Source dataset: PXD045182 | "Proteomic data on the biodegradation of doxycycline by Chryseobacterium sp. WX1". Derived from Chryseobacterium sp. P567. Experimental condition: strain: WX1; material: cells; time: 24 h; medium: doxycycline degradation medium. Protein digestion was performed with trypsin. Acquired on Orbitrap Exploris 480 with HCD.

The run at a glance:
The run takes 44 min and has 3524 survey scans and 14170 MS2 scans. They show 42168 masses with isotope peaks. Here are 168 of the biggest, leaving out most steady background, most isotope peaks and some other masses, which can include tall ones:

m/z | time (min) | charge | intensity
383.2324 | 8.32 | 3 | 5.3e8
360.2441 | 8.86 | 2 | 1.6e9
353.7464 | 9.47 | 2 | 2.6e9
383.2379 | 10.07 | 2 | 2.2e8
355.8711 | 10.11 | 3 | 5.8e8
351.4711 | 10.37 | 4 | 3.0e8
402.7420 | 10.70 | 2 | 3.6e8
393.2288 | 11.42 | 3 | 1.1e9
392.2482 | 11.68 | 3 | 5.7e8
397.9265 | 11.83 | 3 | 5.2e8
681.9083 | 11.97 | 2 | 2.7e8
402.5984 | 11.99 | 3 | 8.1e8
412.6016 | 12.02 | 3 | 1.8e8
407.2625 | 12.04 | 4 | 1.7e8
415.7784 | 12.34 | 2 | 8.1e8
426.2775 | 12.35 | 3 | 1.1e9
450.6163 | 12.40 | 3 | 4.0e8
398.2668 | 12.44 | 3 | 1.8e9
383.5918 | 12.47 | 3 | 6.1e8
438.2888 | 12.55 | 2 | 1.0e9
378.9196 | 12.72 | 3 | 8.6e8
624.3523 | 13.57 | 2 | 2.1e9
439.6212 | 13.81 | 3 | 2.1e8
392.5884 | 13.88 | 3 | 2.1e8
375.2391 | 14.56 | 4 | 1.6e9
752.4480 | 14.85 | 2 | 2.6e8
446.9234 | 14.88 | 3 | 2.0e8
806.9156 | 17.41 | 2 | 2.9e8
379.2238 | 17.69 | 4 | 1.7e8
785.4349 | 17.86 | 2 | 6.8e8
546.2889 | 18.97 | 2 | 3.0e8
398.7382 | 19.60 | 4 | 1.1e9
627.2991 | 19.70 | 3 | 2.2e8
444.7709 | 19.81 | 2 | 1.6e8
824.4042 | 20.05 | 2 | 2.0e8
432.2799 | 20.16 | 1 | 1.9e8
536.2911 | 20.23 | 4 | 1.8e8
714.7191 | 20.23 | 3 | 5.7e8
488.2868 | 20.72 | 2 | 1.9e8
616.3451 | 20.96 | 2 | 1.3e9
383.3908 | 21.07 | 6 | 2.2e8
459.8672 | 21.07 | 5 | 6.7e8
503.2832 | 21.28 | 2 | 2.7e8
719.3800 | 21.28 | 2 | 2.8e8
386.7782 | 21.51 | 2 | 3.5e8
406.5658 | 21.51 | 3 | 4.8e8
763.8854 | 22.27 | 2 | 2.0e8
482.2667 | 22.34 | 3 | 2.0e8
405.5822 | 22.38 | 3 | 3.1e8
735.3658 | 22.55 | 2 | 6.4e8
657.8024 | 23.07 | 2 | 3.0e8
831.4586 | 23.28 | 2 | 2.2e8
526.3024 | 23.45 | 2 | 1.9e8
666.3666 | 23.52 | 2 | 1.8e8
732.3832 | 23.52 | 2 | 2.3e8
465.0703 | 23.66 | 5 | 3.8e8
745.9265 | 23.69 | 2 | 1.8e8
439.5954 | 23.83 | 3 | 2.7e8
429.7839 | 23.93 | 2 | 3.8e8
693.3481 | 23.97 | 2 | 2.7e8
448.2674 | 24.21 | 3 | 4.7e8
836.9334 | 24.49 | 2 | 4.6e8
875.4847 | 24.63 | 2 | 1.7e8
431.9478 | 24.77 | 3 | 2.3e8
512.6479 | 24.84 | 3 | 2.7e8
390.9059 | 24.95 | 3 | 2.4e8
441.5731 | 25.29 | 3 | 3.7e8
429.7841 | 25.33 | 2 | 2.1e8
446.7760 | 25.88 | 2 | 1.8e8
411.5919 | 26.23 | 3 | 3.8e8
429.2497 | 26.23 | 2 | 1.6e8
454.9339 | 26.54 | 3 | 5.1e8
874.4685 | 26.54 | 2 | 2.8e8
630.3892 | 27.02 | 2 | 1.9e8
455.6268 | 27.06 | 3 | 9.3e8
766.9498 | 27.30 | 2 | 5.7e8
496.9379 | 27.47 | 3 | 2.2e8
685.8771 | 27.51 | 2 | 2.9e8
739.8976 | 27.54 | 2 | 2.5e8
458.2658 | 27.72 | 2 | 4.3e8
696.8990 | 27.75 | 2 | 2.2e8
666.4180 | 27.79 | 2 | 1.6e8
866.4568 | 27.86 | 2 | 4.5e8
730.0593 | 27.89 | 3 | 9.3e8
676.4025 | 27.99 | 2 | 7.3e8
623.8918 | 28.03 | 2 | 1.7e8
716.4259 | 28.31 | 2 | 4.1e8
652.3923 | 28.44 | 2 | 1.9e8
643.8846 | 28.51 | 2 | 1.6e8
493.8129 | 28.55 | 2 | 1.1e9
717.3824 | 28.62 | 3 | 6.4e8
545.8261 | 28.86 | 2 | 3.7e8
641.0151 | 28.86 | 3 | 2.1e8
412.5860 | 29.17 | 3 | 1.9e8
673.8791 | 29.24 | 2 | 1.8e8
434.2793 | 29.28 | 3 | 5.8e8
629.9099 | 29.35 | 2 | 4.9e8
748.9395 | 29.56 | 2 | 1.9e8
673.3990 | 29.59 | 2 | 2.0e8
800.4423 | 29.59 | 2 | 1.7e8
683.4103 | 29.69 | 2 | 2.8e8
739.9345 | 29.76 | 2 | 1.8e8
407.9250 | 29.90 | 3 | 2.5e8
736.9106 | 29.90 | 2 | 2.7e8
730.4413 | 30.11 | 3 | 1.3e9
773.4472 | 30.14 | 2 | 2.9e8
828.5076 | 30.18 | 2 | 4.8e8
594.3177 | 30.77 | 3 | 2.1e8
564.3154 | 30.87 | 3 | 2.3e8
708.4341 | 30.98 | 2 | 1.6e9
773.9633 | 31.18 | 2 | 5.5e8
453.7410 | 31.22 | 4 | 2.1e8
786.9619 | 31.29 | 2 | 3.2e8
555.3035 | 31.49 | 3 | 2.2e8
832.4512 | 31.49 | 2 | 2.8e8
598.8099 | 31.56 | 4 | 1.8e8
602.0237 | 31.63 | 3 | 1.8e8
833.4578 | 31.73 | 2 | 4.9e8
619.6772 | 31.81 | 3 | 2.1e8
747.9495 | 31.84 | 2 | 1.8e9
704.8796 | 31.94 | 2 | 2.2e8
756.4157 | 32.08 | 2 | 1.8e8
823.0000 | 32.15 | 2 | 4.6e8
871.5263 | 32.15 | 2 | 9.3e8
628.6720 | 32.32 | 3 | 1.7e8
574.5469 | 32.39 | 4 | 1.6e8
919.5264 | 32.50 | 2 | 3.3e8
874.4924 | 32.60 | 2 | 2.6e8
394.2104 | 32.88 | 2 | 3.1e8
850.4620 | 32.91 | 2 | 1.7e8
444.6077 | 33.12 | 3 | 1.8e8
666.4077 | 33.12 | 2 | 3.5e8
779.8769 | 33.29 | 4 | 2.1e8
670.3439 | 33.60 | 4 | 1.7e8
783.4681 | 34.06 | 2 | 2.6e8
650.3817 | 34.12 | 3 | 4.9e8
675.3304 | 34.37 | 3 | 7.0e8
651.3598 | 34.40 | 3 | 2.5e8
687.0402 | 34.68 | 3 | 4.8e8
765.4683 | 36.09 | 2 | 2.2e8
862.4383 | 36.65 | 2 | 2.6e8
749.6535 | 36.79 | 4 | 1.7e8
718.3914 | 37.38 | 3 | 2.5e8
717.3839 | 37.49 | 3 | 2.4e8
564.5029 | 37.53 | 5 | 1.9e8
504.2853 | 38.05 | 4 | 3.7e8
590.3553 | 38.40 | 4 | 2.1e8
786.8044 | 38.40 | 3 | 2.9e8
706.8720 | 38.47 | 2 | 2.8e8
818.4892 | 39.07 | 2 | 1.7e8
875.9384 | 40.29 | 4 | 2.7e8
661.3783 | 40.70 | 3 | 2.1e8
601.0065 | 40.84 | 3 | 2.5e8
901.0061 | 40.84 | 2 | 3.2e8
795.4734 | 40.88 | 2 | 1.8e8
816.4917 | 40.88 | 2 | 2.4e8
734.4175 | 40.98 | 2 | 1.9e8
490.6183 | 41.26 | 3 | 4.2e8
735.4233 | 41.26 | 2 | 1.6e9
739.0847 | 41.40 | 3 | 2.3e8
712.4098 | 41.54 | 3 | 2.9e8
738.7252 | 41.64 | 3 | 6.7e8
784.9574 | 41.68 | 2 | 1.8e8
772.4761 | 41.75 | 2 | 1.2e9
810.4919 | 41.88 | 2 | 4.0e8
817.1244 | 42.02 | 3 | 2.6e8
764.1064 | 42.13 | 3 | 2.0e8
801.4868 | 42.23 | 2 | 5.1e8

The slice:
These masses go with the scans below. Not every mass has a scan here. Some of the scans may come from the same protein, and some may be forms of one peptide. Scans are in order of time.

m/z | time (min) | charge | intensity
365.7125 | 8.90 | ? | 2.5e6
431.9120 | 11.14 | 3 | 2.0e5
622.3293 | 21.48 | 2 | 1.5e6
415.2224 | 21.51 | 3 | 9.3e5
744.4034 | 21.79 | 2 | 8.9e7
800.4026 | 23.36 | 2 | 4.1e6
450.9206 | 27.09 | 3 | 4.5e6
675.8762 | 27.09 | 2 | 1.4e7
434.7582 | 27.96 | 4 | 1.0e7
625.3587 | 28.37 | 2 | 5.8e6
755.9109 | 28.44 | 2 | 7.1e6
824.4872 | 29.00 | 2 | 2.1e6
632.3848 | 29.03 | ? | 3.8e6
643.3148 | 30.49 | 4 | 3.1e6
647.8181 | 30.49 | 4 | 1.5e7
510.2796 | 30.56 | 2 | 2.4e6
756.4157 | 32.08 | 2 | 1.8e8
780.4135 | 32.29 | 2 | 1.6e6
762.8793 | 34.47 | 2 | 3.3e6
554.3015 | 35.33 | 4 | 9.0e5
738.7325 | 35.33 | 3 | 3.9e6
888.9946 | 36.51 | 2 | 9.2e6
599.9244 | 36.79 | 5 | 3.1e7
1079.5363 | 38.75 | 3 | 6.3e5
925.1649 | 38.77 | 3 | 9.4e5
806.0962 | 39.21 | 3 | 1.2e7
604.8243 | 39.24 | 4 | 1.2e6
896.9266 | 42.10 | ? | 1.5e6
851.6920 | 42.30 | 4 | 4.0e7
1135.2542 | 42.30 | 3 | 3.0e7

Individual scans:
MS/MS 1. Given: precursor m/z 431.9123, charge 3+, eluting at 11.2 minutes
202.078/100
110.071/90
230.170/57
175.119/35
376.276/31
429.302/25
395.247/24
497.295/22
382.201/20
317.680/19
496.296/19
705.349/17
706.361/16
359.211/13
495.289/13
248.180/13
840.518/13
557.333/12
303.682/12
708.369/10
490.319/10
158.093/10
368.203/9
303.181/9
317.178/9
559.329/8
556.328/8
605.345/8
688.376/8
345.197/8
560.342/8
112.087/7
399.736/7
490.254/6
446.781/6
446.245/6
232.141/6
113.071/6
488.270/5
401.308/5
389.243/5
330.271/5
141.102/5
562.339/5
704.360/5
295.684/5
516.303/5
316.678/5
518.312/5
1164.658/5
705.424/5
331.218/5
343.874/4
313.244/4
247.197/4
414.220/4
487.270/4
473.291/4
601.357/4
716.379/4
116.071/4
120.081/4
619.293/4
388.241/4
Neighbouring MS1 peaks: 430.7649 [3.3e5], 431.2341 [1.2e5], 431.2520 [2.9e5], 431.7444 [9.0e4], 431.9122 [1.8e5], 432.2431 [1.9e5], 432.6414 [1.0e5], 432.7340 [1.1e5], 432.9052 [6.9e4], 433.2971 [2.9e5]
Putative peptide: K(+229.16)AMEDNK(+229.16)
Probability: 60%
Alternative assignments: none of these (prob. 40%)
From: tRNA N6-adenosine threonylcarbamoyltransferase (tsaD, A0A411DQ16, Chryseobacterium indologenes), if the peptide is right
What each peak is: 230.170 -> whole tag, 376.276 -> y(1), 429.302 -> b(2), 490.319 -> y(2), 303.181 -> y(3)++, 605.345 -> y(3), 345.197 -> b(4)++, 560.342 -> b(3), 401.308 -> a(2), 330.271 -> a(1), 473.291 -> y(2)-NH3, 716.379 -> y(4)-H2O

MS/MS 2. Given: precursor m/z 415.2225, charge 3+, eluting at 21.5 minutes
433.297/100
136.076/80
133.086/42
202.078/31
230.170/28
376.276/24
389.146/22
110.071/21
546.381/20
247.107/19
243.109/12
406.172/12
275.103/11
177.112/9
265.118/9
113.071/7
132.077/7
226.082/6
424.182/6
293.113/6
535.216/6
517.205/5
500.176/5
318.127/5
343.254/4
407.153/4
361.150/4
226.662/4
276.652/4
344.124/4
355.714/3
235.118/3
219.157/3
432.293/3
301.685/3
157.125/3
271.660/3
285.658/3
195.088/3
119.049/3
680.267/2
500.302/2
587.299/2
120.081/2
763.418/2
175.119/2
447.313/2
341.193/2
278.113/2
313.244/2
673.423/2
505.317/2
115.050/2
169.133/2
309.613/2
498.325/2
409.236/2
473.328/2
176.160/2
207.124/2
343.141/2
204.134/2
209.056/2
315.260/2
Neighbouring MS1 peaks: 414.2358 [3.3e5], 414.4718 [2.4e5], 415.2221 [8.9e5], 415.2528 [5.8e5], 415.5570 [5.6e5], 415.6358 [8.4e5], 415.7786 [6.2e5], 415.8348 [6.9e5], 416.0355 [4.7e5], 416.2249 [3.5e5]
Putative peptide: EYNQYLGK(+229.16)
Probability: 99%
From: Gliding motility lipoprotein GldJ (gldJ, A0A411DIU1, Chryseobacterium indologenes)
What each peak is: 433.297 -> y(2), 136.076 -> imm. Y, 230.170 -> whole tag, 376.276 -> y(1), 389.146 -> b(3)-H2O, 546.381 -> y(3), 243.109 -> internal-NQ, 406.172 -> internal-YNQ, 275.103 -> b(2)-H2O, 265.118 -> a(2), 293.113 -> b(2), 535.216 -> b(4), 517.205 -> b(4)-H2O, 407.153 -> b(3), 680.267 -> b(5)-H2O, 278.113 -> internal-YN

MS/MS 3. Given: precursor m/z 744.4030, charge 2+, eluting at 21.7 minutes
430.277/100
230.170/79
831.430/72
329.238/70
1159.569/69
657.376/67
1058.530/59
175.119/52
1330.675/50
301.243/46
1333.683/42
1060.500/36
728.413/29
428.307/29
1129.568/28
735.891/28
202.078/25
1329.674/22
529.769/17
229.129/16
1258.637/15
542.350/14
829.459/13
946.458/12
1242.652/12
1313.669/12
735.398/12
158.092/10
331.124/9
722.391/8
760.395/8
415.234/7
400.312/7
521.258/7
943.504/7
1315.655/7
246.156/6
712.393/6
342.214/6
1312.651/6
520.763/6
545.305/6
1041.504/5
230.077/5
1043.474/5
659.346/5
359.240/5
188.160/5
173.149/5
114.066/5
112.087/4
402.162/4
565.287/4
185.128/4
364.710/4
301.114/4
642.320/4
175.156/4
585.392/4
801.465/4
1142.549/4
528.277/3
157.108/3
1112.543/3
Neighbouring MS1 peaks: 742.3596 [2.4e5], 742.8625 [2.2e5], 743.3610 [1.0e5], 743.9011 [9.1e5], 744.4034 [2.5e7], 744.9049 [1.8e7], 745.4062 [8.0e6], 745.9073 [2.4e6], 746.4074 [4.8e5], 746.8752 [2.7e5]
Putative peptide: (+229.16)-VVNDATNDALAR
Probability: 99%
From: Delta-aminolevulinic acid dehydratase (hemB, A0A411DJN0, Chryseobacterium indologenes)
What each peak is: 430.277 -> y(4), 230.170 -> whole tag, 831.430 -> y(8), 329.238 -> b(1), 1159.569 -> y(11), 657.376 -> b(4), 1058.530 -> b(8), 175.119 -> y(1), 301.243 -> a(1), 1060.500 -> y(10), 728.413 -> b(5), 428.307 -> b(2), 1129.568 -> b(9), 735.891 -> parent-NH3++, 229.129 -> y(2)-NH3, 542.350 -> b(3), 829.459 -> b(6), 946.458 -> y(9), 1242.652 -> b(10), 735.398 -> parent-H2O++, 158.092 -> y(1)-NH3, 331.124 -> internal-TND, 760.395 -> y(7), 400.312 -> a(2), 943.504 -> b(7), 246.156 -> y(2), 342.214 -> y(3)-NH3, 545.305 -> y(5), 1041.504 -> b(8)-NH3, 230.077 -> internal-ND, 1043.474 -> y(10)-NH3, 659.346 -> y(6), 359.240 -> y(3), 112.087 -> imm. R-NH3, 402.162 -> internal-NDAT, 185.128 -> internal-AL, 301.114 -> internal-NDA, 642.320 -> y(6)-NH3, 801.465 -> a(6), 1142.549 -> y(11)-NH3, 528.277 -> y(5)-NH3, 157.108 -> y(1)-H2O, 1112.543 -> b(9)-NH3

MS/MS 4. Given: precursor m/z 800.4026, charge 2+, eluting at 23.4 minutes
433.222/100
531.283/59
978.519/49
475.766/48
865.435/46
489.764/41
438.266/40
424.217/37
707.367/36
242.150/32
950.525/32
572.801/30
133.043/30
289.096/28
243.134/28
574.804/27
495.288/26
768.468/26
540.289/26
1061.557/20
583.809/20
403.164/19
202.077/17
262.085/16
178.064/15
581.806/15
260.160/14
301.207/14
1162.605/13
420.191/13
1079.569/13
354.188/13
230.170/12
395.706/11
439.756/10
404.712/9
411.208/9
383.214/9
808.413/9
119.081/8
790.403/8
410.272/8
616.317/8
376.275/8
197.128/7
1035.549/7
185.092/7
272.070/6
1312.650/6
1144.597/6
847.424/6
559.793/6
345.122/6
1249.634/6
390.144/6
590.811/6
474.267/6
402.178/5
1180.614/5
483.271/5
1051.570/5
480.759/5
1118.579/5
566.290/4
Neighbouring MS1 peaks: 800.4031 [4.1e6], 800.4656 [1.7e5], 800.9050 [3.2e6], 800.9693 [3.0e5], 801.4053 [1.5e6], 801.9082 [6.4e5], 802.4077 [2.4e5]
Putative peptide: (+229.16)-AHGPDTGITTC(+57.02)QL
Probability: 99%
From: Succinate dehydrogenase/fumarate reductase iron-sulfur subunit (EG352_12540, A0A2P1DW22, Chryseobacterium indologenes)
What each peak is: 433.222 -> b(7)++, 531.283 -> b(9)-H2O++, 978.519 -> b(8), 865.435 -> b(7), 489.764 -> b(8)++, 438.266 -> b(2), 424.217 -> b(7)-H2O++, 707.367 -> b(5), 242.150 -> y(2)-H2O, 950.525 -> a(8), 133.043 -> imm. C(cam), 289.096 -> internal-C(+57.02)Q, 243.134 -> y(2)-NH3, 495.288 -> b(3), 540.289 -> b(9)++, 1061.557 -> b(9)-H2O, 403.164 -> y(3)-NH3, 262.085 -> internal-TC(+57.02), 581.806 -> b(10)-H2O++, 260.160 -> y(2), 301.207 -> b(1), 1162.605 -> b(10)-H2O, 420.191 -> y(3), 1079.569 -> b(9), 230.170 -> whole tag, 395.706 -> b(6)-H2O++, 404.712 -> b(6)++, 808.413 -> b(6), 790.403 -> b(6)-H2O, 410.272 -> a(2), 847.424 -> b(7)-H2O, 390.144 -> internal-TC(+57.02)Q, 590.811 -> b(10)++, 402.178 -> y(3)-H2O, 1180.614 -> b(10), 1051.570 -> a(9), 480.759 -> b(8)-H2O++

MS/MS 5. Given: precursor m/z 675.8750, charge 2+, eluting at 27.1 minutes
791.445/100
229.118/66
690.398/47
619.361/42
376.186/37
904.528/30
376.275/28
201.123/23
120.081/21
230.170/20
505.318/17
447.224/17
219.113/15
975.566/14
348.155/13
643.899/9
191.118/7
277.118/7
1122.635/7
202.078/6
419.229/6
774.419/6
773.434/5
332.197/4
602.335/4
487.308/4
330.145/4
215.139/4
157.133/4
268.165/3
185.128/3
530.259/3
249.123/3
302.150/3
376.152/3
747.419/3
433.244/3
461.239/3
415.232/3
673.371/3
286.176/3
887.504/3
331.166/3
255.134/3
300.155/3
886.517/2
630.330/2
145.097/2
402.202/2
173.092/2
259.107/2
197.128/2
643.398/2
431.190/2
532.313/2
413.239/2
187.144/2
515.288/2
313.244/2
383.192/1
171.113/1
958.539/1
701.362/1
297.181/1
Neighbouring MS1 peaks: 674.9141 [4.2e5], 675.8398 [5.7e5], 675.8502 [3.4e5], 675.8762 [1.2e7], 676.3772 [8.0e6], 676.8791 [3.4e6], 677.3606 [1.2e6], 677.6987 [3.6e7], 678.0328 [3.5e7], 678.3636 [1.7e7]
Putative peptide: VEFAITANEK(+229.16)
Probability: 99%
From: OmpA family protein (EU348_16820, A0A411DQU0, Chryseobacterium indologenes)
What each peak is: 791.445 -> y(5), 229.118 -> b(2), 690.398 -> y(4), 619.361 -> y(3), 376.186 -> b(3), 904.528 -> y(6), 376.275 -> y(1), 201.123 -> a(2), 120.081 -> imm. F, 230.170 -> whole tag, 505.318 -> y(2), 447.224 -> b(4), 219.113 -> internal-FA, 975.566 -> y(7), 348.155 -> internal-EFA, 191.118 -> internal-FA-CO, 277.118 -> internal-EF, 1122.635 -> y(8), 419.229 -> a(4), 774.419 -> y(5)-NH3, 773.434 -> y(5)-H2O, 332.197 -> internal-FAI, 602.335 -> y(3)-NH3, 487.308 -> y(2)-H2O, 330.145 -> internal-EFA-H2O, 215.139 -> internal-IT, 157.133 -> internal-AI-CO, 268.165 -> internal-AIT-H2O, 185.128 -> internal-AI, 249.123 -> internal-EF-CO, 433.244 -> internal-FAIT, 461.239 -> internal-EFAI, 673.371 -> y(4)-NH3, 286.176 -> internal-AIT, 887.504 -> y(6)-NH3, 886.517 -> y(6)-H2O, 145.097 -> internal-TA-CO, 173.092 -> internal-TA, 259.107 -> internal-EF-H2O, 197.128 -> internal-IT-H2O, 187.144 -> internal-IT-CO, 958.539 -> y(7)-NH3

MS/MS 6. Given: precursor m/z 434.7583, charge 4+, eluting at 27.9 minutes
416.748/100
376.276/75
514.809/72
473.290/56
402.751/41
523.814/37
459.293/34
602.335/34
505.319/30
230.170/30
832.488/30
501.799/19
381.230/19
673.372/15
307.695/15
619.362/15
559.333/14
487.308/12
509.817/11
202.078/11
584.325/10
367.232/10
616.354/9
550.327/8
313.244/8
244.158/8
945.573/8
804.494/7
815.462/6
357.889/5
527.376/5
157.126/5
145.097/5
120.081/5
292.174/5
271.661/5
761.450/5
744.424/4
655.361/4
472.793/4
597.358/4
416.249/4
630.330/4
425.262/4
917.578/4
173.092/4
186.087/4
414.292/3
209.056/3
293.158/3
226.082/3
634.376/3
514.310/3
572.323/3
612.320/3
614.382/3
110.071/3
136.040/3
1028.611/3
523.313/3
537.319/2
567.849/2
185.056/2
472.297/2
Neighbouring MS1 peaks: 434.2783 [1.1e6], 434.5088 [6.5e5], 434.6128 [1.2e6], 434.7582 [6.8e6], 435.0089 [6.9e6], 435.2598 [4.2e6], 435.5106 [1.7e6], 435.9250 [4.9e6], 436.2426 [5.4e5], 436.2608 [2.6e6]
Compared with scan 5, the neutral mass is about 385.27 Da heavier. Shared peaks include scan 5's y(1), y(2) and y(3). Moved by the same mass: scan 5's b(2) to 614.382 (b(3) here), b(3) to 761.450 (b(4) here), b(4) to 832.488 (b(5) here).
Putative peptide: (+229.16)-RVEFAITANEK(+229.16)
Probability: 99%
From: OmpA family protein (EU348_16820, A0A411DQU0, Chryseobacterium indologenes)
What each peak is: 416.748 -> b(5)++, 376.276 -> y(1), 514.809 -> b(7)-H2O++, 473.290 -> b(6)++, 523.814 -> b(7)++, 602.335 -> y(3)-NH3, 505.319 -> y(2), 230.170 -> whole tag, 832.488 -> b(5), 381.230 -> b(4)++, 673.372 -> y(4)-NH3, 307.695 -> b(3)++, 619.362 -> y(3), 559.333 -> b(8)++, 487.308 -> y(2)-H2O, 616.354 -> b(9)++, 550.327 -> b(8)-H2O++, 244.158 -> y(2)-H2O++, 945.573 -> b(6), 804.494 -> a(5), 815.462 -> b(5)-NH3, 145.097 -> internal-TA-CO, 120.081 -> imm. F, 761.450 -> b(4), 744.424 -> b(4)-NH3, 597.358 -> b(3)-NH3, 917.578 -> a(6), 173.092 -> internal-TA, 186.087 -> internal-AN, 614.382 -> b(3), 1028.611 -> b(7)-H2O

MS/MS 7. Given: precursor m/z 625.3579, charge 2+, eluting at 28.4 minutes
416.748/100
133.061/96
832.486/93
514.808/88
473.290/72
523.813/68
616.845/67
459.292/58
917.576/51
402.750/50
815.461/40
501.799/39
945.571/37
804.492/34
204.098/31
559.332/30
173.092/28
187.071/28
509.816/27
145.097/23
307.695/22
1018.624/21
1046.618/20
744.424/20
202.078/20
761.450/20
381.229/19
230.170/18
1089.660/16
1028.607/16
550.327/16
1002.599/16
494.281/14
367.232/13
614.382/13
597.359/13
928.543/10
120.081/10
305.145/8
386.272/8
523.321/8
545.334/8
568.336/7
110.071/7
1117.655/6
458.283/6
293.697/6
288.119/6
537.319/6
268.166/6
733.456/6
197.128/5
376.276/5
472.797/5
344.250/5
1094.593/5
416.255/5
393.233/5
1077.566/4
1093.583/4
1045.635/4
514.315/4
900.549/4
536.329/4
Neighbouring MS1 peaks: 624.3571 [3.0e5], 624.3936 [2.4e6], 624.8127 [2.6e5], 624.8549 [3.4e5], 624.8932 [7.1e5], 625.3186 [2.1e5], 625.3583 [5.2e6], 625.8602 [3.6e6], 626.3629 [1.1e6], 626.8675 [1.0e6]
Against scan 6, this peptide measures about 486.30 Da lighter. The peaks in common include that scan's b(4), b(4)++, b(5), b(5)++, b(6), b(6)++, b(7)++ and b(8)++. Shifted by that mass: that scan's y(3) to 133.061 (y(1) here).
Putative peptide: (+229.16)-RVEFAITAN
Probability: 99%
From: OmpA family protein (EU348_16820, A0A411DQU0, Chryseobacterium indologenes)
What each peak is: 416.748 -> b(5)++, 133.061 -> y(1), 832.486 -> b(5), 514.808 -> b(7)-H2O++, 473.290 -> b(6)++, 523.813 -> b(7)++, 616.845 -> parent-NH3++, 917.576 -> a(6), 815.461 -> b(5)-NH3, 945.571 -> b(6), 804.492 -> a(5), 204.098 -> y(2), 559.332 -> b(8)++, 173.092 -> internal-TA, 187.071 -> y(2)-NH3, 145.097 -> internal-TA-CO, 1018.624 -> a(7), 1046.618 -> b(7), 744.424 -> b(4)-NH3, 761.450 -> b(4), 381.229 -> b(4)++, 230.170 -> whole tag, 1089.660 -> a(8), 1028.607 -> b(7)-H2O, 550.327 -> b(8)-H2O++, 614.382 -> b(3), 597.359 -> b(3)-NH3, 928.543 -> b(6)-NH3, 120.081 -> imm. F, 305.145 -> y(3), 386.272 -> b(1), 1117.655 -> b(8), 288.119 -> y(3)-NH3, 733.456 -> a(4)

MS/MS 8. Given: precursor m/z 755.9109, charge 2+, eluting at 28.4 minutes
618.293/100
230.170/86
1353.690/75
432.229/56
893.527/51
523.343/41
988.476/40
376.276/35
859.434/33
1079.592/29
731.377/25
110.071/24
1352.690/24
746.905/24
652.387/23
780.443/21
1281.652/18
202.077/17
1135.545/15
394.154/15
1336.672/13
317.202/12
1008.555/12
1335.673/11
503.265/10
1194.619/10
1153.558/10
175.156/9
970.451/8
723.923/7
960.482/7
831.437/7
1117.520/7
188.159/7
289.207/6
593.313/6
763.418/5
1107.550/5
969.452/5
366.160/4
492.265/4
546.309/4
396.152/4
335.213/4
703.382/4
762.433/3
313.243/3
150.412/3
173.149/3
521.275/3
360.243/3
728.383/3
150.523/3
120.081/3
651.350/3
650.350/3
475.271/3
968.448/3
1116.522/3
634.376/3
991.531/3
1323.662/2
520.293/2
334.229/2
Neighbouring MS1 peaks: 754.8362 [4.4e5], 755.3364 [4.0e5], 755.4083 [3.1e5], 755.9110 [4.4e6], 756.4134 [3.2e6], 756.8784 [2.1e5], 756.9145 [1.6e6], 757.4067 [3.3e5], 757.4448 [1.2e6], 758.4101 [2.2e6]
Putative peptide: (+229.16)-SDADLQEFK(+229.16)
Probability: 99%
From: TraR/DksA family transcriptional regulator (EG352_13465, A0A1Z3W5J0, Chryseobacterium indologenes)
What each peak is: 618.293 -> b(4), 230.170 -> whole tag, 432.229 -> b(2), 893.527 -> y(5), 523.343 -> y(2), 988.476 -> b(7), 376.276 -> y(1), 859.434 -> b(6), 1079.592 -> y(7), 731.377 -> b(5), 746.905 -> parent-H2O++, 652.387 -> y(3), 780.443 -> y(4), 1135.545 -> b(8), 317.202 -> b(1), 1008.555 -> y(6), 503.265 -> b(3), 1194.619 -> y(8), 960.482 -> a(7), 831.437 -> a(6), 289.207 -> a(1), 763.418 -> y(4)-NH3, 1107.550 -> a(8), 703.382 -> a(5), 762.433 -> y(4)-H2O, 120.081 -> imm. F, 475.271 -> a(3), 634.376 -> y(3)-H2O, 991.531 -> y(6)-NH3

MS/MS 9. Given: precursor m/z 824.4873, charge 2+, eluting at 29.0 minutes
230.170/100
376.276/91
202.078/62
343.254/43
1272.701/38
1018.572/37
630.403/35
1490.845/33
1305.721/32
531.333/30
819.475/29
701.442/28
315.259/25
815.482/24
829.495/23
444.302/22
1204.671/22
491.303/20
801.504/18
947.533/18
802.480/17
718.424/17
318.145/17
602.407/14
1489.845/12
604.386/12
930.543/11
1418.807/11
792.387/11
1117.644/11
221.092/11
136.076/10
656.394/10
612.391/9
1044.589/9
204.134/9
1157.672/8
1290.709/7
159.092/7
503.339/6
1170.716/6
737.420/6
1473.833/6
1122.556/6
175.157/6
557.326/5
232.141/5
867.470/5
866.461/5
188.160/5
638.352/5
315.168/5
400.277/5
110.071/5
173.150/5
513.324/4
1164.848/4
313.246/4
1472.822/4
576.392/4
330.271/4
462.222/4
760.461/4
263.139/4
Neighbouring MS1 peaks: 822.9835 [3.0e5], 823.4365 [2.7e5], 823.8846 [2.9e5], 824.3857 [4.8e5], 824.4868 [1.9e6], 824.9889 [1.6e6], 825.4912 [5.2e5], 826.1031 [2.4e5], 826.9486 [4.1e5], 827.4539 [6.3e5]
Putative peptide: (+229.16)-LTSVAQTNLDK(+229.16)
Probability: 99%
From: OmpA family protein (EU348_16820, A0A411DQU0, Chryseobacterium indologenes)
What each peak is: 230.170 -> whole tag, 376.276 -> y(1), 343.254 -> b(1), 1272.701 -> b(10), 1018.572 -> y(7), 630.403 -> b(4), 1305.721 -> y(10), 531.333 -> b(3), 819.475 -> y(5), 701.442 -> b(5), 315.259 -> a(1), 815.482 -> parent-H2O++, 829.495 -> b(6), 444.302 -> b(2), 1204.671 -> y(9), 491.303 -> y(2), 801.504 -> a(6), 947.533 -> y(6), 718.424 -> y(4), 602.407 -> a(4), 604.386 -> y(3), 930.543 -> b(7), 1117.644 -> y(8), 612.391 -> b(4)-H2O, 1044.589 -> b(8), 1157.672 -> b(9), 503.339 -> a(3), 513.324 -> b(3)-H2O

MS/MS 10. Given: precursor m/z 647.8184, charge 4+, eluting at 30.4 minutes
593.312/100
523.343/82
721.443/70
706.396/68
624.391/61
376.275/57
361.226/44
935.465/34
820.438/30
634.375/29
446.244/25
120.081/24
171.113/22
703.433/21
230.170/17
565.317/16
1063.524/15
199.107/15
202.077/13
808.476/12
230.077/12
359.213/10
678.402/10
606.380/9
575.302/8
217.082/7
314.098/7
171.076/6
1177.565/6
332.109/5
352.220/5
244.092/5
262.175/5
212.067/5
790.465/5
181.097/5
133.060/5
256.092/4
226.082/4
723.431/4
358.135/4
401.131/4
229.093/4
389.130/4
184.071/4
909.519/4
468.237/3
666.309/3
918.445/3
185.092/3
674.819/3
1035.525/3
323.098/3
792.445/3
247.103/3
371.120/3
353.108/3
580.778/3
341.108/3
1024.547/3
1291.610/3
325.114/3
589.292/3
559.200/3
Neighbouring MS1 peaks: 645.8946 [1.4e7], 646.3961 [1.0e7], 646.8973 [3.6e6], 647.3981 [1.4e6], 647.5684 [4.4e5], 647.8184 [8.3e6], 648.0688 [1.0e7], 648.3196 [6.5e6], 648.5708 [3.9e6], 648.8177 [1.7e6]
Putative peptide: (+229.16)-ESFINDQNNGTDDTSPTFK(+229.16)
Probability: 99%
From: TraR/DksA family transcriptional regulator (EG352_13465, A0A1Z3W5J0, Chryseobacterium indologenes)
What each peak is: 593.312 -> b(3), 523.343 -> y(2), 721.443 -> y(4), 706.396 -> b(4), 624.391 -> y(3), 376.275 -> y(1), 361.226 -> y(4)++, 935.465 -> b(6), 820.438 -> b(5), 446.244 -> b(2), 120.081 -> imm. F, 171.113 -> internal-PT-CO, 703.433 -> y(4)-H2O, 230.170 -> whole tag, 565.317 -> a(3), 1063.524 -> b(7), 199.107 -> internal-PT, 808.476 -> y(5), 230.077 -> internal-ND, 359.213 -> b(1), 678.402 -> a(4), 606.380 -> y(3)-H2O, 575.302 -> b(3)-H2O, 217.082 -> internal-TD, 314.098 -> internal-TDD-H2O, 1177.565 -> b(8), 332.109 -> internal-TDD, 352.220 -> y(4)-H2O++, 244.092 -> internal-DQ, 262.175 -> y(2)++, 790.465 -> y(5)-H2O, 181.097 -> internal-PT-H2O, 358.135 -> internal-NDQ, 229.093 -> internal-NN, 389.130 -> internal-GTDD, 909.519 -> y(6), 918.445 -> b(6)-NH3, 185.092 -> internal-SP, 1035.525 -> a(7), 792.445 -> a(5), 1024.547 -> y(7), 1291.610 -> b(9)

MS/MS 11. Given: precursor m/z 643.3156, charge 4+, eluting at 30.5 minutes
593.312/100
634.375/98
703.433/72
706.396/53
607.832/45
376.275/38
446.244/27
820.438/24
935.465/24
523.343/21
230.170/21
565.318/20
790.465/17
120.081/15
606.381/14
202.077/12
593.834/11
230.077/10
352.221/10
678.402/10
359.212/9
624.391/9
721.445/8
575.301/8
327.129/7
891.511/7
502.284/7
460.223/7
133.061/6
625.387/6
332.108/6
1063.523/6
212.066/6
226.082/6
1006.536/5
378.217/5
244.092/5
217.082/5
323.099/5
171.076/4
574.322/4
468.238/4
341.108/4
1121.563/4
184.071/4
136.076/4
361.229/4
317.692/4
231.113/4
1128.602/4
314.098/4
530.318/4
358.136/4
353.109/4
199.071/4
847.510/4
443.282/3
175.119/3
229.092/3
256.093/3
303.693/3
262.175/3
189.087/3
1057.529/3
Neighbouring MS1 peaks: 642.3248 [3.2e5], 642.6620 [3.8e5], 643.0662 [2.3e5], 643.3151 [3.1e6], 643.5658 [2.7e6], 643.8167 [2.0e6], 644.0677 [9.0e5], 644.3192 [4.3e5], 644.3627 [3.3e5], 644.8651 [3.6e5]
Putative peptide: unknown

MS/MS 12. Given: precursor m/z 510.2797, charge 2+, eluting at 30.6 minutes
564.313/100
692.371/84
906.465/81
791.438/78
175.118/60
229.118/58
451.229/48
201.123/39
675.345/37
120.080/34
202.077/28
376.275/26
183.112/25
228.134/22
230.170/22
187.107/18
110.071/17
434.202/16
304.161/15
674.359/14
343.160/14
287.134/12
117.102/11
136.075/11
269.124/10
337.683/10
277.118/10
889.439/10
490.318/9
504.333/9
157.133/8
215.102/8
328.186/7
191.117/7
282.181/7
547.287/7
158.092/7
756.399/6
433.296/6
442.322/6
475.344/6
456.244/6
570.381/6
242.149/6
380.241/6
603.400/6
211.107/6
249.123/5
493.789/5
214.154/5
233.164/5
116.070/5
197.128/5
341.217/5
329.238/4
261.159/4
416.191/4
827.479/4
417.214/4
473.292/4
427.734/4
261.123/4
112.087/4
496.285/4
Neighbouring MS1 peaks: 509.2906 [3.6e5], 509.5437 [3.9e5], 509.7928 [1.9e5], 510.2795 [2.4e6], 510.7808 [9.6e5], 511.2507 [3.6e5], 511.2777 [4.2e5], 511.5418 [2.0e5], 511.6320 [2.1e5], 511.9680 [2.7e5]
Putative peptide: LDVQLFER
Probability: 99%
From: Gliding motility protein GldL (AOB46_15490, A0A0N0ZU45, Chryseobacterium indologenes)
What each peak is: 564.313 -> y(4), 692.371 -> y(5), 906.465 -> y(7), 791.438 -> y(6), 175.118 -> y(1), 229.118 -> b(2), 451.229 -> y(3), 201.123 -> a(2), 675.345 -> y(5)-NH3, 120.080 -> imm. F, 228.134 -> internal-VQ, 187.107 -> internal-DV-CO, 434.202 -> y(3)-NH3, 304.161 -> y(2), 674.359 -> y(5)-H2O, 343.160 -> internal-DVQ, 287.134 -> y(2)-NH3, 337.683 -> y(5)-H2O++, 277.118 -> internal-FE, 889.439 -> y(7)-NH3, 215.102 -> internal-DV, 328.186 -> b(3), 547.287 -> y(4)-NH3, 158.092 -> y(1)-NH3, 456.244 -> b(4), 242.149 -> internal-QL, 211.107 -> b(2)-H2O, 249.123 -> internal-FE-CO, 214.154 -> internal-QL-CO, 233.164 -> internal-LF-CO, 341.217 -> internal-VQL, 261.159 -> internal-LF, 112.087 -> imm. R-NH3

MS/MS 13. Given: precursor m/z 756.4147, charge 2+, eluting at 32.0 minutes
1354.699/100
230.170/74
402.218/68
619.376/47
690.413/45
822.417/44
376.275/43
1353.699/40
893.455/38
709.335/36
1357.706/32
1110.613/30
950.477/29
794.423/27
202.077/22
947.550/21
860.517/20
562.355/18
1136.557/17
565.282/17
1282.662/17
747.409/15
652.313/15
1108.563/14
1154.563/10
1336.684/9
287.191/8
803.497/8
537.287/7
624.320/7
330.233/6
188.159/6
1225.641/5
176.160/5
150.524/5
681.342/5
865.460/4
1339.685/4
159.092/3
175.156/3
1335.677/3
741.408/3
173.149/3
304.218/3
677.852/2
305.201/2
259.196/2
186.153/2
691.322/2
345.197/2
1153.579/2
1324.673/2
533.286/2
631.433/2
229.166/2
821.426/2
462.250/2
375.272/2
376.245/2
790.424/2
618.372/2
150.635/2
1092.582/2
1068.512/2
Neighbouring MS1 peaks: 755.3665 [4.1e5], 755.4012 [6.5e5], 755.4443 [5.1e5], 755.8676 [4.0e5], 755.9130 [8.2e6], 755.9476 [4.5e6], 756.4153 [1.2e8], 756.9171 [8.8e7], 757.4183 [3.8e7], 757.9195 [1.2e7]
Putative peptide: (+229.16)-GDYSGIAGWK(+229.16)
Probability: 99%
From: Gliding motility lipoprotein GldJ (gldJ, A0A411DIU1, Chryseobacterium indologenes)
What each peak is: 230.170 -> whole tag, 402.218 -> b(2), 619.376 -> y(3), 690.413 -> y(4), 822.417 -> b(6), 376.275 -> y(1), 893.455 -> b(7), 709.335 -> b(5), 1110.613 -> y(8), 950.477 -> b(8), 794.423 -> a(6), 947.550 -> y(7), 860.517 -> y(6), 562.355 -> y(2), 1136.557 -> b(9), 565.282 -> b(3), 747.409 -> parent-H2O++, 652.313 -> b(4), 1108.563 -> a(9), 287.191 -> b(1), 803.497 -> y(5), 537.287 -> a(3), 624.320 -> a(4), 1225.641 -> y(9), 681.342 -> a(5), 865.460 -> a(7), 159.092 -> imm. W, 259.196 -> a(1), 691.322 -> b(5)-H2O

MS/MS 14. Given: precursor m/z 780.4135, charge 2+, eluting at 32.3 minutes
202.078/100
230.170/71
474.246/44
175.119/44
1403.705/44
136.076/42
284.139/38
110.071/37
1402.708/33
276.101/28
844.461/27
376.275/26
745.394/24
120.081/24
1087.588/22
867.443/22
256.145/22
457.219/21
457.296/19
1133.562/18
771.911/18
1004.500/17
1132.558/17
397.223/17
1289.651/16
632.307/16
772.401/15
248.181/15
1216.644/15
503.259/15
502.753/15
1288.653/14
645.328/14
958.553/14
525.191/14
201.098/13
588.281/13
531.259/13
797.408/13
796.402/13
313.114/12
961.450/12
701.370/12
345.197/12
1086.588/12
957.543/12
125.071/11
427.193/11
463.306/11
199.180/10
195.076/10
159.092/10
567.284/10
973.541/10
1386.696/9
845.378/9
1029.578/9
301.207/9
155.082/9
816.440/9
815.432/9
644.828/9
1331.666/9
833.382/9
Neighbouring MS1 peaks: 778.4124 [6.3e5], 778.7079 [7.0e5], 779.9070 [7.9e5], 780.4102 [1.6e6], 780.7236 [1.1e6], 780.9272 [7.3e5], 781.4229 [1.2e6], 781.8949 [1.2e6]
Putative peptide: (+229.16)-DGETIVIEPW(+15.99)R
Probability: 70%
Alternative assignments: (+229.16)-DGETIVIEP(+15.99)WR (prob. 5%); none of these (prob. 25%)
Positional isomers that this scan does not fully resolve.
From: Succinate dehydrogenase/fumarate reductase iron-sulfur subunit (EG352_12540, A0A2P1DW22, Chryseobacterium indologenes), if the peptide is right
What each peak is for the leading candidate: 230.170 -> whole tag, 474.246 -> y(3), 175.119 -> y(1), 844.461 -> b(6), 745.394 -> b(5), 457.219 -> y(3)-NH3, 771.911 -> parent-NH3++, 632.307 -> b(4), 958.553 -> b(7) 13C, 531.259 -> b(3), 345.197 -> b(1), 1086.588 -> b(8), 957.543 -> b(7), 159.092 -> imm. W, 1029.578 -> y(8), 816.440 -> y(6) 13C, 815.432 -> y(6)

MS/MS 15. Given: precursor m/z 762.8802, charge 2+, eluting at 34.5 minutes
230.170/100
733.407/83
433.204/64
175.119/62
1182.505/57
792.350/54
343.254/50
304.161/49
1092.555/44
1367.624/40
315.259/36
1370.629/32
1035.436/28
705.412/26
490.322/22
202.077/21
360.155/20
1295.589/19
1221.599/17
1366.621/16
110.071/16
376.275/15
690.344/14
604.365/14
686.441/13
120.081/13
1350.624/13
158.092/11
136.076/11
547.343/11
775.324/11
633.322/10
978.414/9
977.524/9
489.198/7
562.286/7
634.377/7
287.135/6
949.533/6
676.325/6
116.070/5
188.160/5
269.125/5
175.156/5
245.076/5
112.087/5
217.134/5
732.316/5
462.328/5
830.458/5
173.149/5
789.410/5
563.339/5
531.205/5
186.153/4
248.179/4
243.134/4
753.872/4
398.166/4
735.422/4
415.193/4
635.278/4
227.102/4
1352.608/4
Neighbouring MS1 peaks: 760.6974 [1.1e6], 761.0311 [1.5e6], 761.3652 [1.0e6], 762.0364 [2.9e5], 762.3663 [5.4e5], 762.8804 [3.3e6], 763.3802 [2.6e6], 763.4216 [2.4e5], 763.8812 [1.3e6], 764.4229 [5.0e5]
Putative peptide: (+229.16)-LFGGEPFDEER
Probability: 99%
From: Pirin family protein (EG352_20040, A0AAD1DWT9, Chryseobacterium indologenes)
What each peak is: 230.170 -> whole tag, 733.407 -> b(5), 433.204 -> y(3), 175.119 -> y(1), 1182.505 -> y(10), 792.350 -> y(6), 343.254 -> b(1), 304.161 -> y(2), 1092.555 -> b(8), 315.259 -> a(1), 1035.436 -> y(9), 705.412 -> a(5), 490.322 -> b(2), 360.155 -> internal-PFD, 1221.599 -> b(9), 604.365 -> b(4), 120.081 -> imm. F, 158.092 -> y(1)-NH3, 547.343 -> b(3), 775.324 -> y(6)-NH3, 978.414 -> y(8), 977.524 -> b(7), 489.198 -> internal-EPFD, 287.135 -> y(2)-NH3, 949.533 -> a(7), 245.076 -> internal-DE, 112.087 -> imm. R-NH3, 462.328 -> a(2), 830.458 -> b(6), 531.205 -> y(4)-NH3, 753.872 -> parent-H2O++, 415.193 -> y(3)-H2O, 227.102 -> internal-EP

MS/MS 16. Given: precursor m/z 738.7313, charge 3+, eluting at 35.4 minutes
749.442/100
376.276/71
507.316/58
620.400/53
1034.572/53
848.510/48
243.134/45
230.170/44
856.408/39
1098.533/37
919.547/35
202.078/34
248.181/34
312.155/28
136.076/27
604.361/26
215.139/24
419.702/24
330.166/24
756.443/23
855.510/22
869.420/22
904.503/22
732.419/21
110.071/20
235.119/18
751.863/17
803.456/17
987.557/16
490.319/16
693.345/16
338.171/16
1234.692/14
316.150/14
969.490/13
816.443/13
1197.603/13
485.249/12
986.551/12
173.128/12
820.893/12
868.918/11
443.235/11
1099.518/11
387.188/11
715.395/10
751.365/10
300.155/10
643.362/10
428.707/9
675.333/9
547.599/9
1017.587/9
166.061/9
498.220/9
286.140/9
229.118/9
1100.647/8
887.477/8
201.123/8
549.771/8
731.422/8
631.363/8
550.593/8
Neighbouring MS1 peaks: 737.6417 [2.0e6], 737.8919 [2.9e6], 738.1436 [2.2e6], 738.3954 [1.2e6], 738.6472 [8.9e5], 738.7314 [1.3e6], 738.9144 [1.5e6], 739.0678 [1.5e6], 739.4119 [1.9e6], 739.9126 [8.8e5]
Putative peptide: (+229.16)-SGM(+15.99)ATYLEVITAQNNK(+229.16)
Probability: 99%
From: TolC family protein (EG352_15455, A0A4U8VQS7, Chryseobacterium indologenes)
What each peak is: 376.276 -> y(1), 230.170 -> whole tag, 856.408 -> b(6), 1098.533 -> b(8), 136.076 -> imm. Y, 604.361 -> y(3), 904.503 -> y(6), 732.419 -> y(4), 803.456 -> y(5), 490.319 -> y(2), 693.345 -> b(5), 969.490 -> b(7), 1197.603 -> b(9), 715.395 -> y(4)-NH3, 675.333 -> b(5)-H2O, 1017.587 -> y(7), 887.477 -> y(6)-NH3

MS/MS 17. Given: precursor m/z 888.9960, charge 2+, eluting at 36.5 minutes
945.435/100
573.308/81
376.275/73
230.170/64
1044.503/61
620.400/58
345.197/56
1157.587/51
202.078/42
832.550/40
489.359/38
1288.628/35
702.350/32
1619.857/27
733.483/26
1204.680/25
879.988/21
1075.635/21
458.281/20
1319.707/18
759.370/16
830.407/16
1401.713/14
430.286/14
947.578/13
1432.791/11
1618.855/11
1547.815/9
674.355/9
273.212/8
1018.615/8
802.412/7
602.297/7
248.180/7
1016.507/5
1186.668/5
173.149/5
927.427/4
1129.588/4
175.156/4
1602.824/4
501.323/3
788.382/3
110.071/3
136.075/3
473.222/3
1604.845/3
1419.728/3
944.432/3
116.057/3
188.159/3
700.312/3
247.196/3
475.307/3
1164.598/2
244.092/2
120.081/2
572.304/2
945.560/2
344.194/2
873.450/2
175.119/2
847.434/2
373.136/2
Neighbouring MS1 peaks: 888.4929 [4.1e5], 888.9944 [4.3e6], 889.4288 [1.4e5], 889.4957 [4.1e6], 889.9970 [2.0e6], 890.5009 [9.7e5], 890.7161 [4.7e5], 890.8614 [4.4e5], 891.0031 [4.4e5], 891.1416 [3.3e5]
Putative peptide: (+229.16)-DIDEGADVIMIK(+229.16)
Probability: 99%
From: Delta-aminolevulinic acid dehydratase (hemB, A0A411DJN0, Chryseobacterium indologenes)
What each peak is: 945.435 -> b(7), 573.308 -> b(3), 376.275 -> y(1), 230.170 -> whole tag, 1044.503 -> b(8), 620.400 -> y(3), 345.197 -> b(1), 1157.587 -> b(9), 832.550 -> y(5), 489.359 -> y(2), 1288.628 -> b(10), 702.350 -> b(4), 733.483 -> y(4), 1204.680 -> y(9), 879.988 -> parent-H2O++, 1075.635 -> y(8), 458.281 -> b(2), 1319.707 -> y(10), 759.370 -> b(5), 830.407 -> b(6), 1401.713 -> b(11), 430.286 -> a(2), 947.578 -> y(6), 1432.791 -> y(11), 674.355 -> a(4), 1018.615 -> y(7), 802.412 -> a(6), 1016.507 -> a(8), 1186.668 -> y(9)-H2O, 927.427 -> b(7)-H2O, 1129.588 -> a(9), 244.092 -> internal-GAD, 373.136 -> internal-DEGA

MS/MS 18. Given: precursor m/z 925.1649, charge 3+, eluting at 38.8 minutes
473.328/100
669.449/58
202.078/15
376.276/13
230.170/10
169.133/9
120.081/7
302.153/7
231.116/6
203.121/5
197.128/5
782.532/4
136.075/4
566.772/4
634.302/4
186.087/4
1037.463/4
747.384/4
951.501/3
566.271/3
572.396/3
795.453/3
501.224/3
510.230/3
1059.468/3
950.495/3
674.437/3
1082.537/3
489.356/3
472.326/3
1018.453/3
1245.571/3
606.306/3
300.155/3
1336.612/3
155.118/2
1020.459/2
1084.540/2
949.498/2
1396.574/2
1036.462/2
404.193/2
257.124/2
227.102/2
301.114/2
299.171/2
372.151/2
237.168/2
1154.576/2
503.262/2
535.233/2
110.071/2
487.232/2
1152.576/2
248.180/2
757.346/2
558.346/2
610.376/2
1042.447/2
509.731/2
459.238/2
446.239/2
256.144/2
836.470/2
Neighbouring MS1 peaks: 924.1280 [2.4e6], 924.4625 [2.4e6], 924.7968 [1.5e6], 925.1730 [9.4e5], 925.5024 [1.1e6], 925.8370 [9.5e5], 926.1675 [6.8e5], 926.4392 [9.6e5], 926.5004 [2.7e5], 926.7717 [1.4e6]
Putative peptide: VMAAGGFISVNTSGNTLDANAIPVPK(+229.16)
Probability: 90%
From: Succinate dehydrogenase/fumarate reductase iron-sulfur subunit (EG352_12540, A0A2P1DW22, Chryseobacterium indologenes)
What each peak is: 473.328 -> y(2), 669.449 -> y(4), 376.276 -> y(1), 230.170 -> whole tag, 169.133 -> internal-PV-CO, 120.081 -> imm. F, 302.153 -> b(3), 231.116 -> b(2), 203.121 -> a(2), 197.128 -> internal-PV, 782.532 -> y(5), 634.302 -> b(7), 186.087 -> internal-AN, 747.384 -> b(8), 572.396 -> y(3), 606.306 -> a(7), 300.155 -> internal-LDA, 257.124 -> internal-ANA, 301.114 -> internal-DAN, 299.171 -> internal-NAI, 372.151 -> internal-DANA, 237.168 -> y(2)++, 487.232 -> b(6), 459.238 -> a(6)

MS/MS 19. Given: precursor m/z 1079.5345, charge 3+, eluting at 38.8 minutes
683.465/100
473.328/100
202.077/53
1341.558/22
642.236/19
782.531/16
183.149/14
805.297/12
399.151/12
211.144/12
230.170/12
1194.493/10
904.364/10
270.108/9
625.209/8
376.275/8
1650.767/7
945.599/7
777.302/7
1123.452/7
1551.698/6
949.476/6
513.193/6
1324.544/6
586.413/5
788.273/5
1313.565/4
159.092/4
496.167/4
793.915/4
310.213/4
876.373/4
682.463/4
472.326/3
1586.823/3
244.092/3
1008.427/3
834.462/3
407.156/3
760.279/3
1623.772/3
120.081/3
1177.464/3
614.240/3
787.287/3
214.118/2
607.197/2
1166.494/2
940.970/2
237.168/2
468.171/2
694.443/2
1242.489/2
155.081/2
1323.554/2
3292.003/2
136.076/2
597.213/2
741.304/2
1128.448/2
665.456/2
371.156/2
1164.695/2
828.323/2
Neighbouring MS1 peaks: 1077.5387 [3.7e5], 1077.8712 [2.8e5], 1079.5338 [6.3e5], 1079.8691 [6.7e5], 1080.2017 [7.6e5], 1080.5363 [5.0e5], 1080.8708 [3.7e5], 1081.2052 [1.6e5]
Putative peptide: VNWNDQNHDAFPLVPGDDQEYVPLPK(+229.16)
Probability: 99%
From: Pirin family protein (EG352_20040, A0AAD1DWT9, Chryseobacterium indologenes)
What each peak is: 683.465 -> y(4), 473.328 -> y(2), 1341.558 -> b(11), 642.236 -> internal-PGDDQE, 782.531 -> y(5), 183.149 -> internal-PL-CO, 211.144 -> internal-PL, 230.170 -> whole tag, 1194.493 -> b(10), 270.108 -> internal-PGD, 376.275 -> y(1), 1650.767 -> b(14), 945.599 -> y(6), 1123.452 -> b(9), 1551.698 -> b(13), 513.193 -> internal-PGDDQ, 1324.544 -> b(11)-NH3, 586.413 -> y(3), 1313.565 -> a(11), 159.092 -> imm. W, 793.915 -> y(12)++, 310.213 -> internal-PLV, 1586.823 -> y(12), 244.092 -> internal-DQ, 1008.427 -> b(8), 120.081 -> imm. F, 1177.464 -> b(10)-NH3, 214.118 -> b(2), 1166.494 -> a(10), 237.168 -> y(2)++, 155.081 -> internal-PG, 1323.554 -> b(11)-H2O, 136.076 -> imm. Y, 665.456 -> y(4)-H2O

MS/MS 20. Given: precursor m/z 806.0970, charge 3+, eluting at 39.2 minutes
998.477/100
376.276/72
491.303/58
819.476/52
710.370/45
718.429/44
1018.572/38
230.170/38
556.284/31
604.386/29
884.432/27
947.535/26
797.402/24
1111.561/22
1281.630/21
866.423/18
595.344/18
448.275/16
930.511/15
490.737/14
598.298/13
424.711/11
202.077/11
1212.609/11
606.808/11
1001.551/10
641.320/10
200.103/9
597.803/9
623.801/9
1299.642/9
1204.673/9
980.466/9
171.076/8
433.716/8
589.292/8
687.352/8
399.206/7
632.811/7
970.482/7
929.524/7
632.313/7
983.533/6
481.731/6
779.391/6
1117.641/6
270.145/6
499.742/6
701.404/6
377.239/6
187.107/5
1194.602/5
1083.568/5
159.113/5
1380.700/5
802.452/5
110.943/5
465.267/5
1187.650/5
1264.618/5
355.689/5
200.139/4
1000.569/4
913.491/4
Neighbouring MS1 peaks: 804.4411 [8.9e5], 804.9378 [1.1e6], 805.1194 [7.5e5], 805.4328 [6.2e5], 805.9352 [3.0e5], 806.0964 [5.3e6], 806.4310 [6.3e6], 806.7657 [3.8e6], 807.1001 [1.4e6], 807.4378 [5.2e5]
Compared with scan 9, the neutral mass is about 768.31 Da heavier. Recurring here: scan 9's y(2), y(3), y(4), y(5), y(6), y(7), y(8) and y(9). Moved by the same mass: that scan's b(1) to 1111.561 (b(8) here), b(2) to 1212.609 (b(9) here), b(3) to 1299.642 (b(10) here).
Putative peptide: (+229.16)-FAFDSSNLTSVAQTNLDK(+229.16)
Probability: 99%
From: OmpA family protein (EU348_16820, A0A411DQU0, Chryseobacterium indologenes)
What each peak is: 998.477 -> b(7), 376.276 -> y(1), 491.303 -> y(2), 819.476 -> y(5), 710.370 -> b(4), 718.429 -> y(4), 1018.572 -> y(7), 230.170 -> whole tag, 604.386 -> y(3), 884.432 -> b(6), 947.535 -> y(6), 797.402 -> b(5), 1111.561 -> b(8), 1281.630 -> b(10)-H2O, 866.423 -> b(6)-H2O, 595.344 -> b(3), 448.275 -> b(2), 930.511 -> y(6)-NH3, 1212.609 -> b(9), 1001.551 -> y(7)-NH3, 200.103 -> internal-AQ, 1299.642 -> b(10), 1204.673 -> y(9), 980.466 -> b(7)-H2O, 970.482 -> a(7), 929.524 -> y(6)-H2O, 779.391 -> b(5)-H2O, 1117.641 -> y(8), 701.404 -> y(4)-NH3, 377.239 -> b(1), 187.107 -> internal-SV, 1194.602 -> b(9)-H2O, 1083.568 -> a(8), 159.113 -> internal-SV-CO, 1380.700 -> b(11)-H2O, 802.452 -> y(5)-NH3, 465.267 -> y(6)-H2O++, 1187.650 -> y(9)-NH3, 1000.569 -> y(7)-H2O

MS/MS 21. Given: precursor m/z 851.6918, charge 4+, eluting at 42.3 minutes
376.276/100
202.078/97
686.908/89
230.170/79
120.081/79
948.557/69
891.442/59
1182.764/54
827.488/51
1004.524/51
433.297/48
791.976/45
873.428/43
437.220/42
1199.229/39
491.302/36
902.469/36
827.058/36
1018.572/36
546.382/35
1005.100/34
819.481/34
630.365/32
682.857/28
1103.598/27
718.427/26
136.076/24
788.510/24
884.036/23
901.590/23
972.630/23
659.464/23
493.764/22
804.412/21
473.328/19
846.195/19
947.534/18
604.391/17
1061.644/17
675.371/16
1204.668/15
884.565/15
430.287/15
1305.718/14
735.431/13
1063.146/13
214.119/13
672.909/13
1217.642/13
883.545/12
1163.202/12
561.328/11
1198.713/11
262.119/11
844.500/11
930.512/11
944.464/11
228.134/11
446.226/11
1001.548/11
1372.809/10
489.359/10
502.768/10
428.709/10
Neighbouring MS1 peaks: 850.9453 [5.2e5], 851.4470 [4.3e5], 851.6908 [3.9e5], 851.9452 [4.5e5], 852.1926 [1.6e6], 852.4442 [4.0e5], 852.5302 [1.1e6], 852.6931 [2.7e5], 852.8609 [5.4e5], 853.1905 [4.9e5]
Relative to scan 20, the neutral mass is about 987.47 Da heavier. Shared peaks include scan 20's y(1), y(2), y(3), y(4), y(5), y(6), y(7) and y(9).
Putative peptide: (+229.16)-VTMNESIVNFAFDSSNLTSVAQTNLDK(+229.16)
Probability: 99%
From: OmpA family protein (EU348_16820, A0A411DQU0, Chryseobacterium indologenes)
What each peak is: 376.276 -> y(1), 230.170 -> whole tag, 120.081 -> imm. F, 891.442 -> b(6), 1004.524 -> b(7), 873.428 -> b(6)-H2O, 491.302 -> y(2), 902.469 -> y(15)-H2O++, 1018.572 -> y(7), 819.481 -> y(5), 1103.598 -> b(8), 718.427 -> y(4), 804.412 -> b(5), 947.534 -> y(6), 604.391 -> y(3), 675.371 -> b(4), 1204.668 -> y(9), 430.287 -> b(2), 1305.718 -> y(10), 1217.642 -> b(9), 561.328 -> b(3), 930.512 -> y(6)-NH3, 1001.548 -> y(7)-NH3

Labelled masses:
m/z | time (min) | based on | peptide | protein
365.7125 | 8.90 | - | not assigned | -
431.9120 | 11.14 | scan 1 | K(+229.16)AMEDNK(+229.16) (uncertain) | tsaD, if the peptide is right
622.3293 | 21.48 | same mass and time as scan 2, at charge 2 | EYNQYLGK(+229.16) | gldJ
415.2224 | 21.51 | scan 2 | EYNQYLGK(+229.16) | gldJ
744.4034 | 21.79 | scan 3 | (+229.16)-VVNDATNDALAR | hemB
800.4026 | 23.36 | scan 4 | (+229.16)-AHGPDTGITTC(+57.02)QL | Succinate dehydrogenase/fumarate reductase iron-sulfur subunit (A0A2P1DW22)
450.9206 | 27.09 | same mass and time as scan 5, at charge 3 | VEFAITANEK(+229.16) | OmpA family protein (A0A411DQU0)
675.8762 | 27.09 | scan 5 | VEFAITANEK(+229.16) | OmpA family protein (A0A411DQU0)
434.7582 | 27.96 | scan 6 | (+229.16)-RVEFAITANEK(+229.16) | OmpA family protein (A0A411DQU0)
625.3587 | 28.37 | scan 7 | (+229.16)-RVEFAITAN | OmpA family protein (A0A411DQU0)
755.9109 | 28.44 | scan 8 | (+229.16)-SDADLQEFK(+229.16) | TraR/DksA family transcriptional regulator (A0A1Z3W5J0)
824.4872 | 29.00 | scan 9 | (+229.16)-LTSVAQTNLDK(+229.16) | OmpA family protein (A0A411DQU0)
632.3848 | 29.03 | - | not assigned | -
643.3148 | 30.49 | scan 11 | not assigned | -
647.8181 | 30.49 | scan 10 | (+229.16)-ESFINDQNNGTDDTSPTFK(+229.16) | TraR/DksA family transcriptional regulator (A0A1Z3W5J0)
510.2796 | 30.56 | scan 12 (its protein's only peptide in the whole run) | LDVQLFER | Gliding motility protein GldL (A0A0N0ZU45) (rests on one peptide)
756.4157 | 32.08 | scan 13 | (+229.16)-GDYSGIAGWK(+229.16) | gldJ
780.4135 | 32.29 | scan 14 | (+229.16)-DGETIVIEPW(+15.99)R (uncertain) | Succinate dehydrogenase/fumarate reductase iron-sulfur subunit (A0A2P1DW22), if the peptide is right
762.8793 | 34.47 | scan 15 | (+229.16)-LFGGEPFDEER | Pirin family protein (A0AAD1DWT9)
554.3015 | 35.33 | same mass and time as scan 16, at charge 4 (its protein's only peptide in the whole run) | (+229.16)-SGM(+15.99)ATYLEVITAQNNK(+229.16) | TolC family protein (A0A4U8VQS7) (rests on one peptide)
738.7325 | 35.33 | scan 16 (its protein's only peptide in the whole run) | (+229.16)-SGM(+15.99)ATYLEVITAQNNK(+229.16) | TolC family protein (A0A4U8VQS7) (rests on one peptide)
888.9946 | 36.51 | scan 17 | (+229.16)-DIDEGADVIMIK(+229.16) | hemB
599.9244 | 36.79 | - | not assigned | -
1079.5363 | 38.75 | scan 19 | VNWNDQNHDAFPLVPGDDQEYVPLPK(+229.16) | Pirin family protein (A0AAD1DWT9)
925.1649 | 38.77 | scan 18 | VMAAGGFISVNTSGNTLDANAIPVPK(+229.16) | Succinate dehydrogenase/fumarate reductase iron-sulfur subunit (A0A2P1DW22)
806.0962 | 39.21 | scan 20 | (+229.16)-FAFDSSNLTSVAQTNLDK(+229.16) | OmpA family protein (A0A411DQU0)
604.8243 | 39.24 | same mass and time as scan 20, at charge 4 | (+229.16)-FAFDSSNLTSVAQTNLDK(+229.16) | OmpA family protein (A0A411DQU0)
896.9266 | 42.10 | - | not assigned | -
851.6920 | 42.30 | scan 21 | (+229.16)-VTMNESIVNFAFDSSNLTSVAQTNLDK(+229.16) | OmpA family protein (A0A411DQU0)
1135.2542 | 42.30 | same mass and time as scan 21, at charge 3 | (+229.16)-VTMNESIVNFAFDSSNLTSVAQTNLDK(+229.16) | OmpA family protein (A0A411DQU0)

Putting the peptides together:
- Scans 2 and 13: 2 peptides of Gliding motility lipoprotein GldJ (gldJ, A0A411DIU1, Chryseobacterium indologenes). These scans cover residues 281-288 and 315-324 of its 533 residues.
- Scans 3 and 17: 2 peptides of Delta-aminolevulinic acid dehydratase (hemB, A0A411DJN0, Chryseobacterium indologenes). These scans cover residues 138-149 and 242-253 of its 329 residues.
- Scans 4 and 18: 2 peptides of Succinate dehydrogenase/fumarate reductase iron-sulfur subunit (EG352_12540, A0A2P1DW22, Chryseobacterium indologenes). These scans cover residues 80-92 and 129-154 of its 255 residues. Scan 14 may belong here too.
- Scans 5, 6, 7, 9, 20 and 21: 6 peptides of OmpA family protein (EU348_16820, A0A411DQU0, Chryseobacterium indologenes). These scans cover residues 106-132 and 210-220 of its 229 residues.
- Scans 8 and 10: 2 peptides of TraR/DksA family transcriptional regulator (EG352_13465, A0A1Z3W5J0, Chryseobacterium indologenes). These scans cover residues 9-17 and 36-54 of its 126 residues.
- Scans 15 and 19: 2 peptides of Pirin family protein (EG352_20040, A0AAD1DWT9, Chryseobacterium indologenes). These scans cover residues 239-249 and 268-293 of its 299 residues.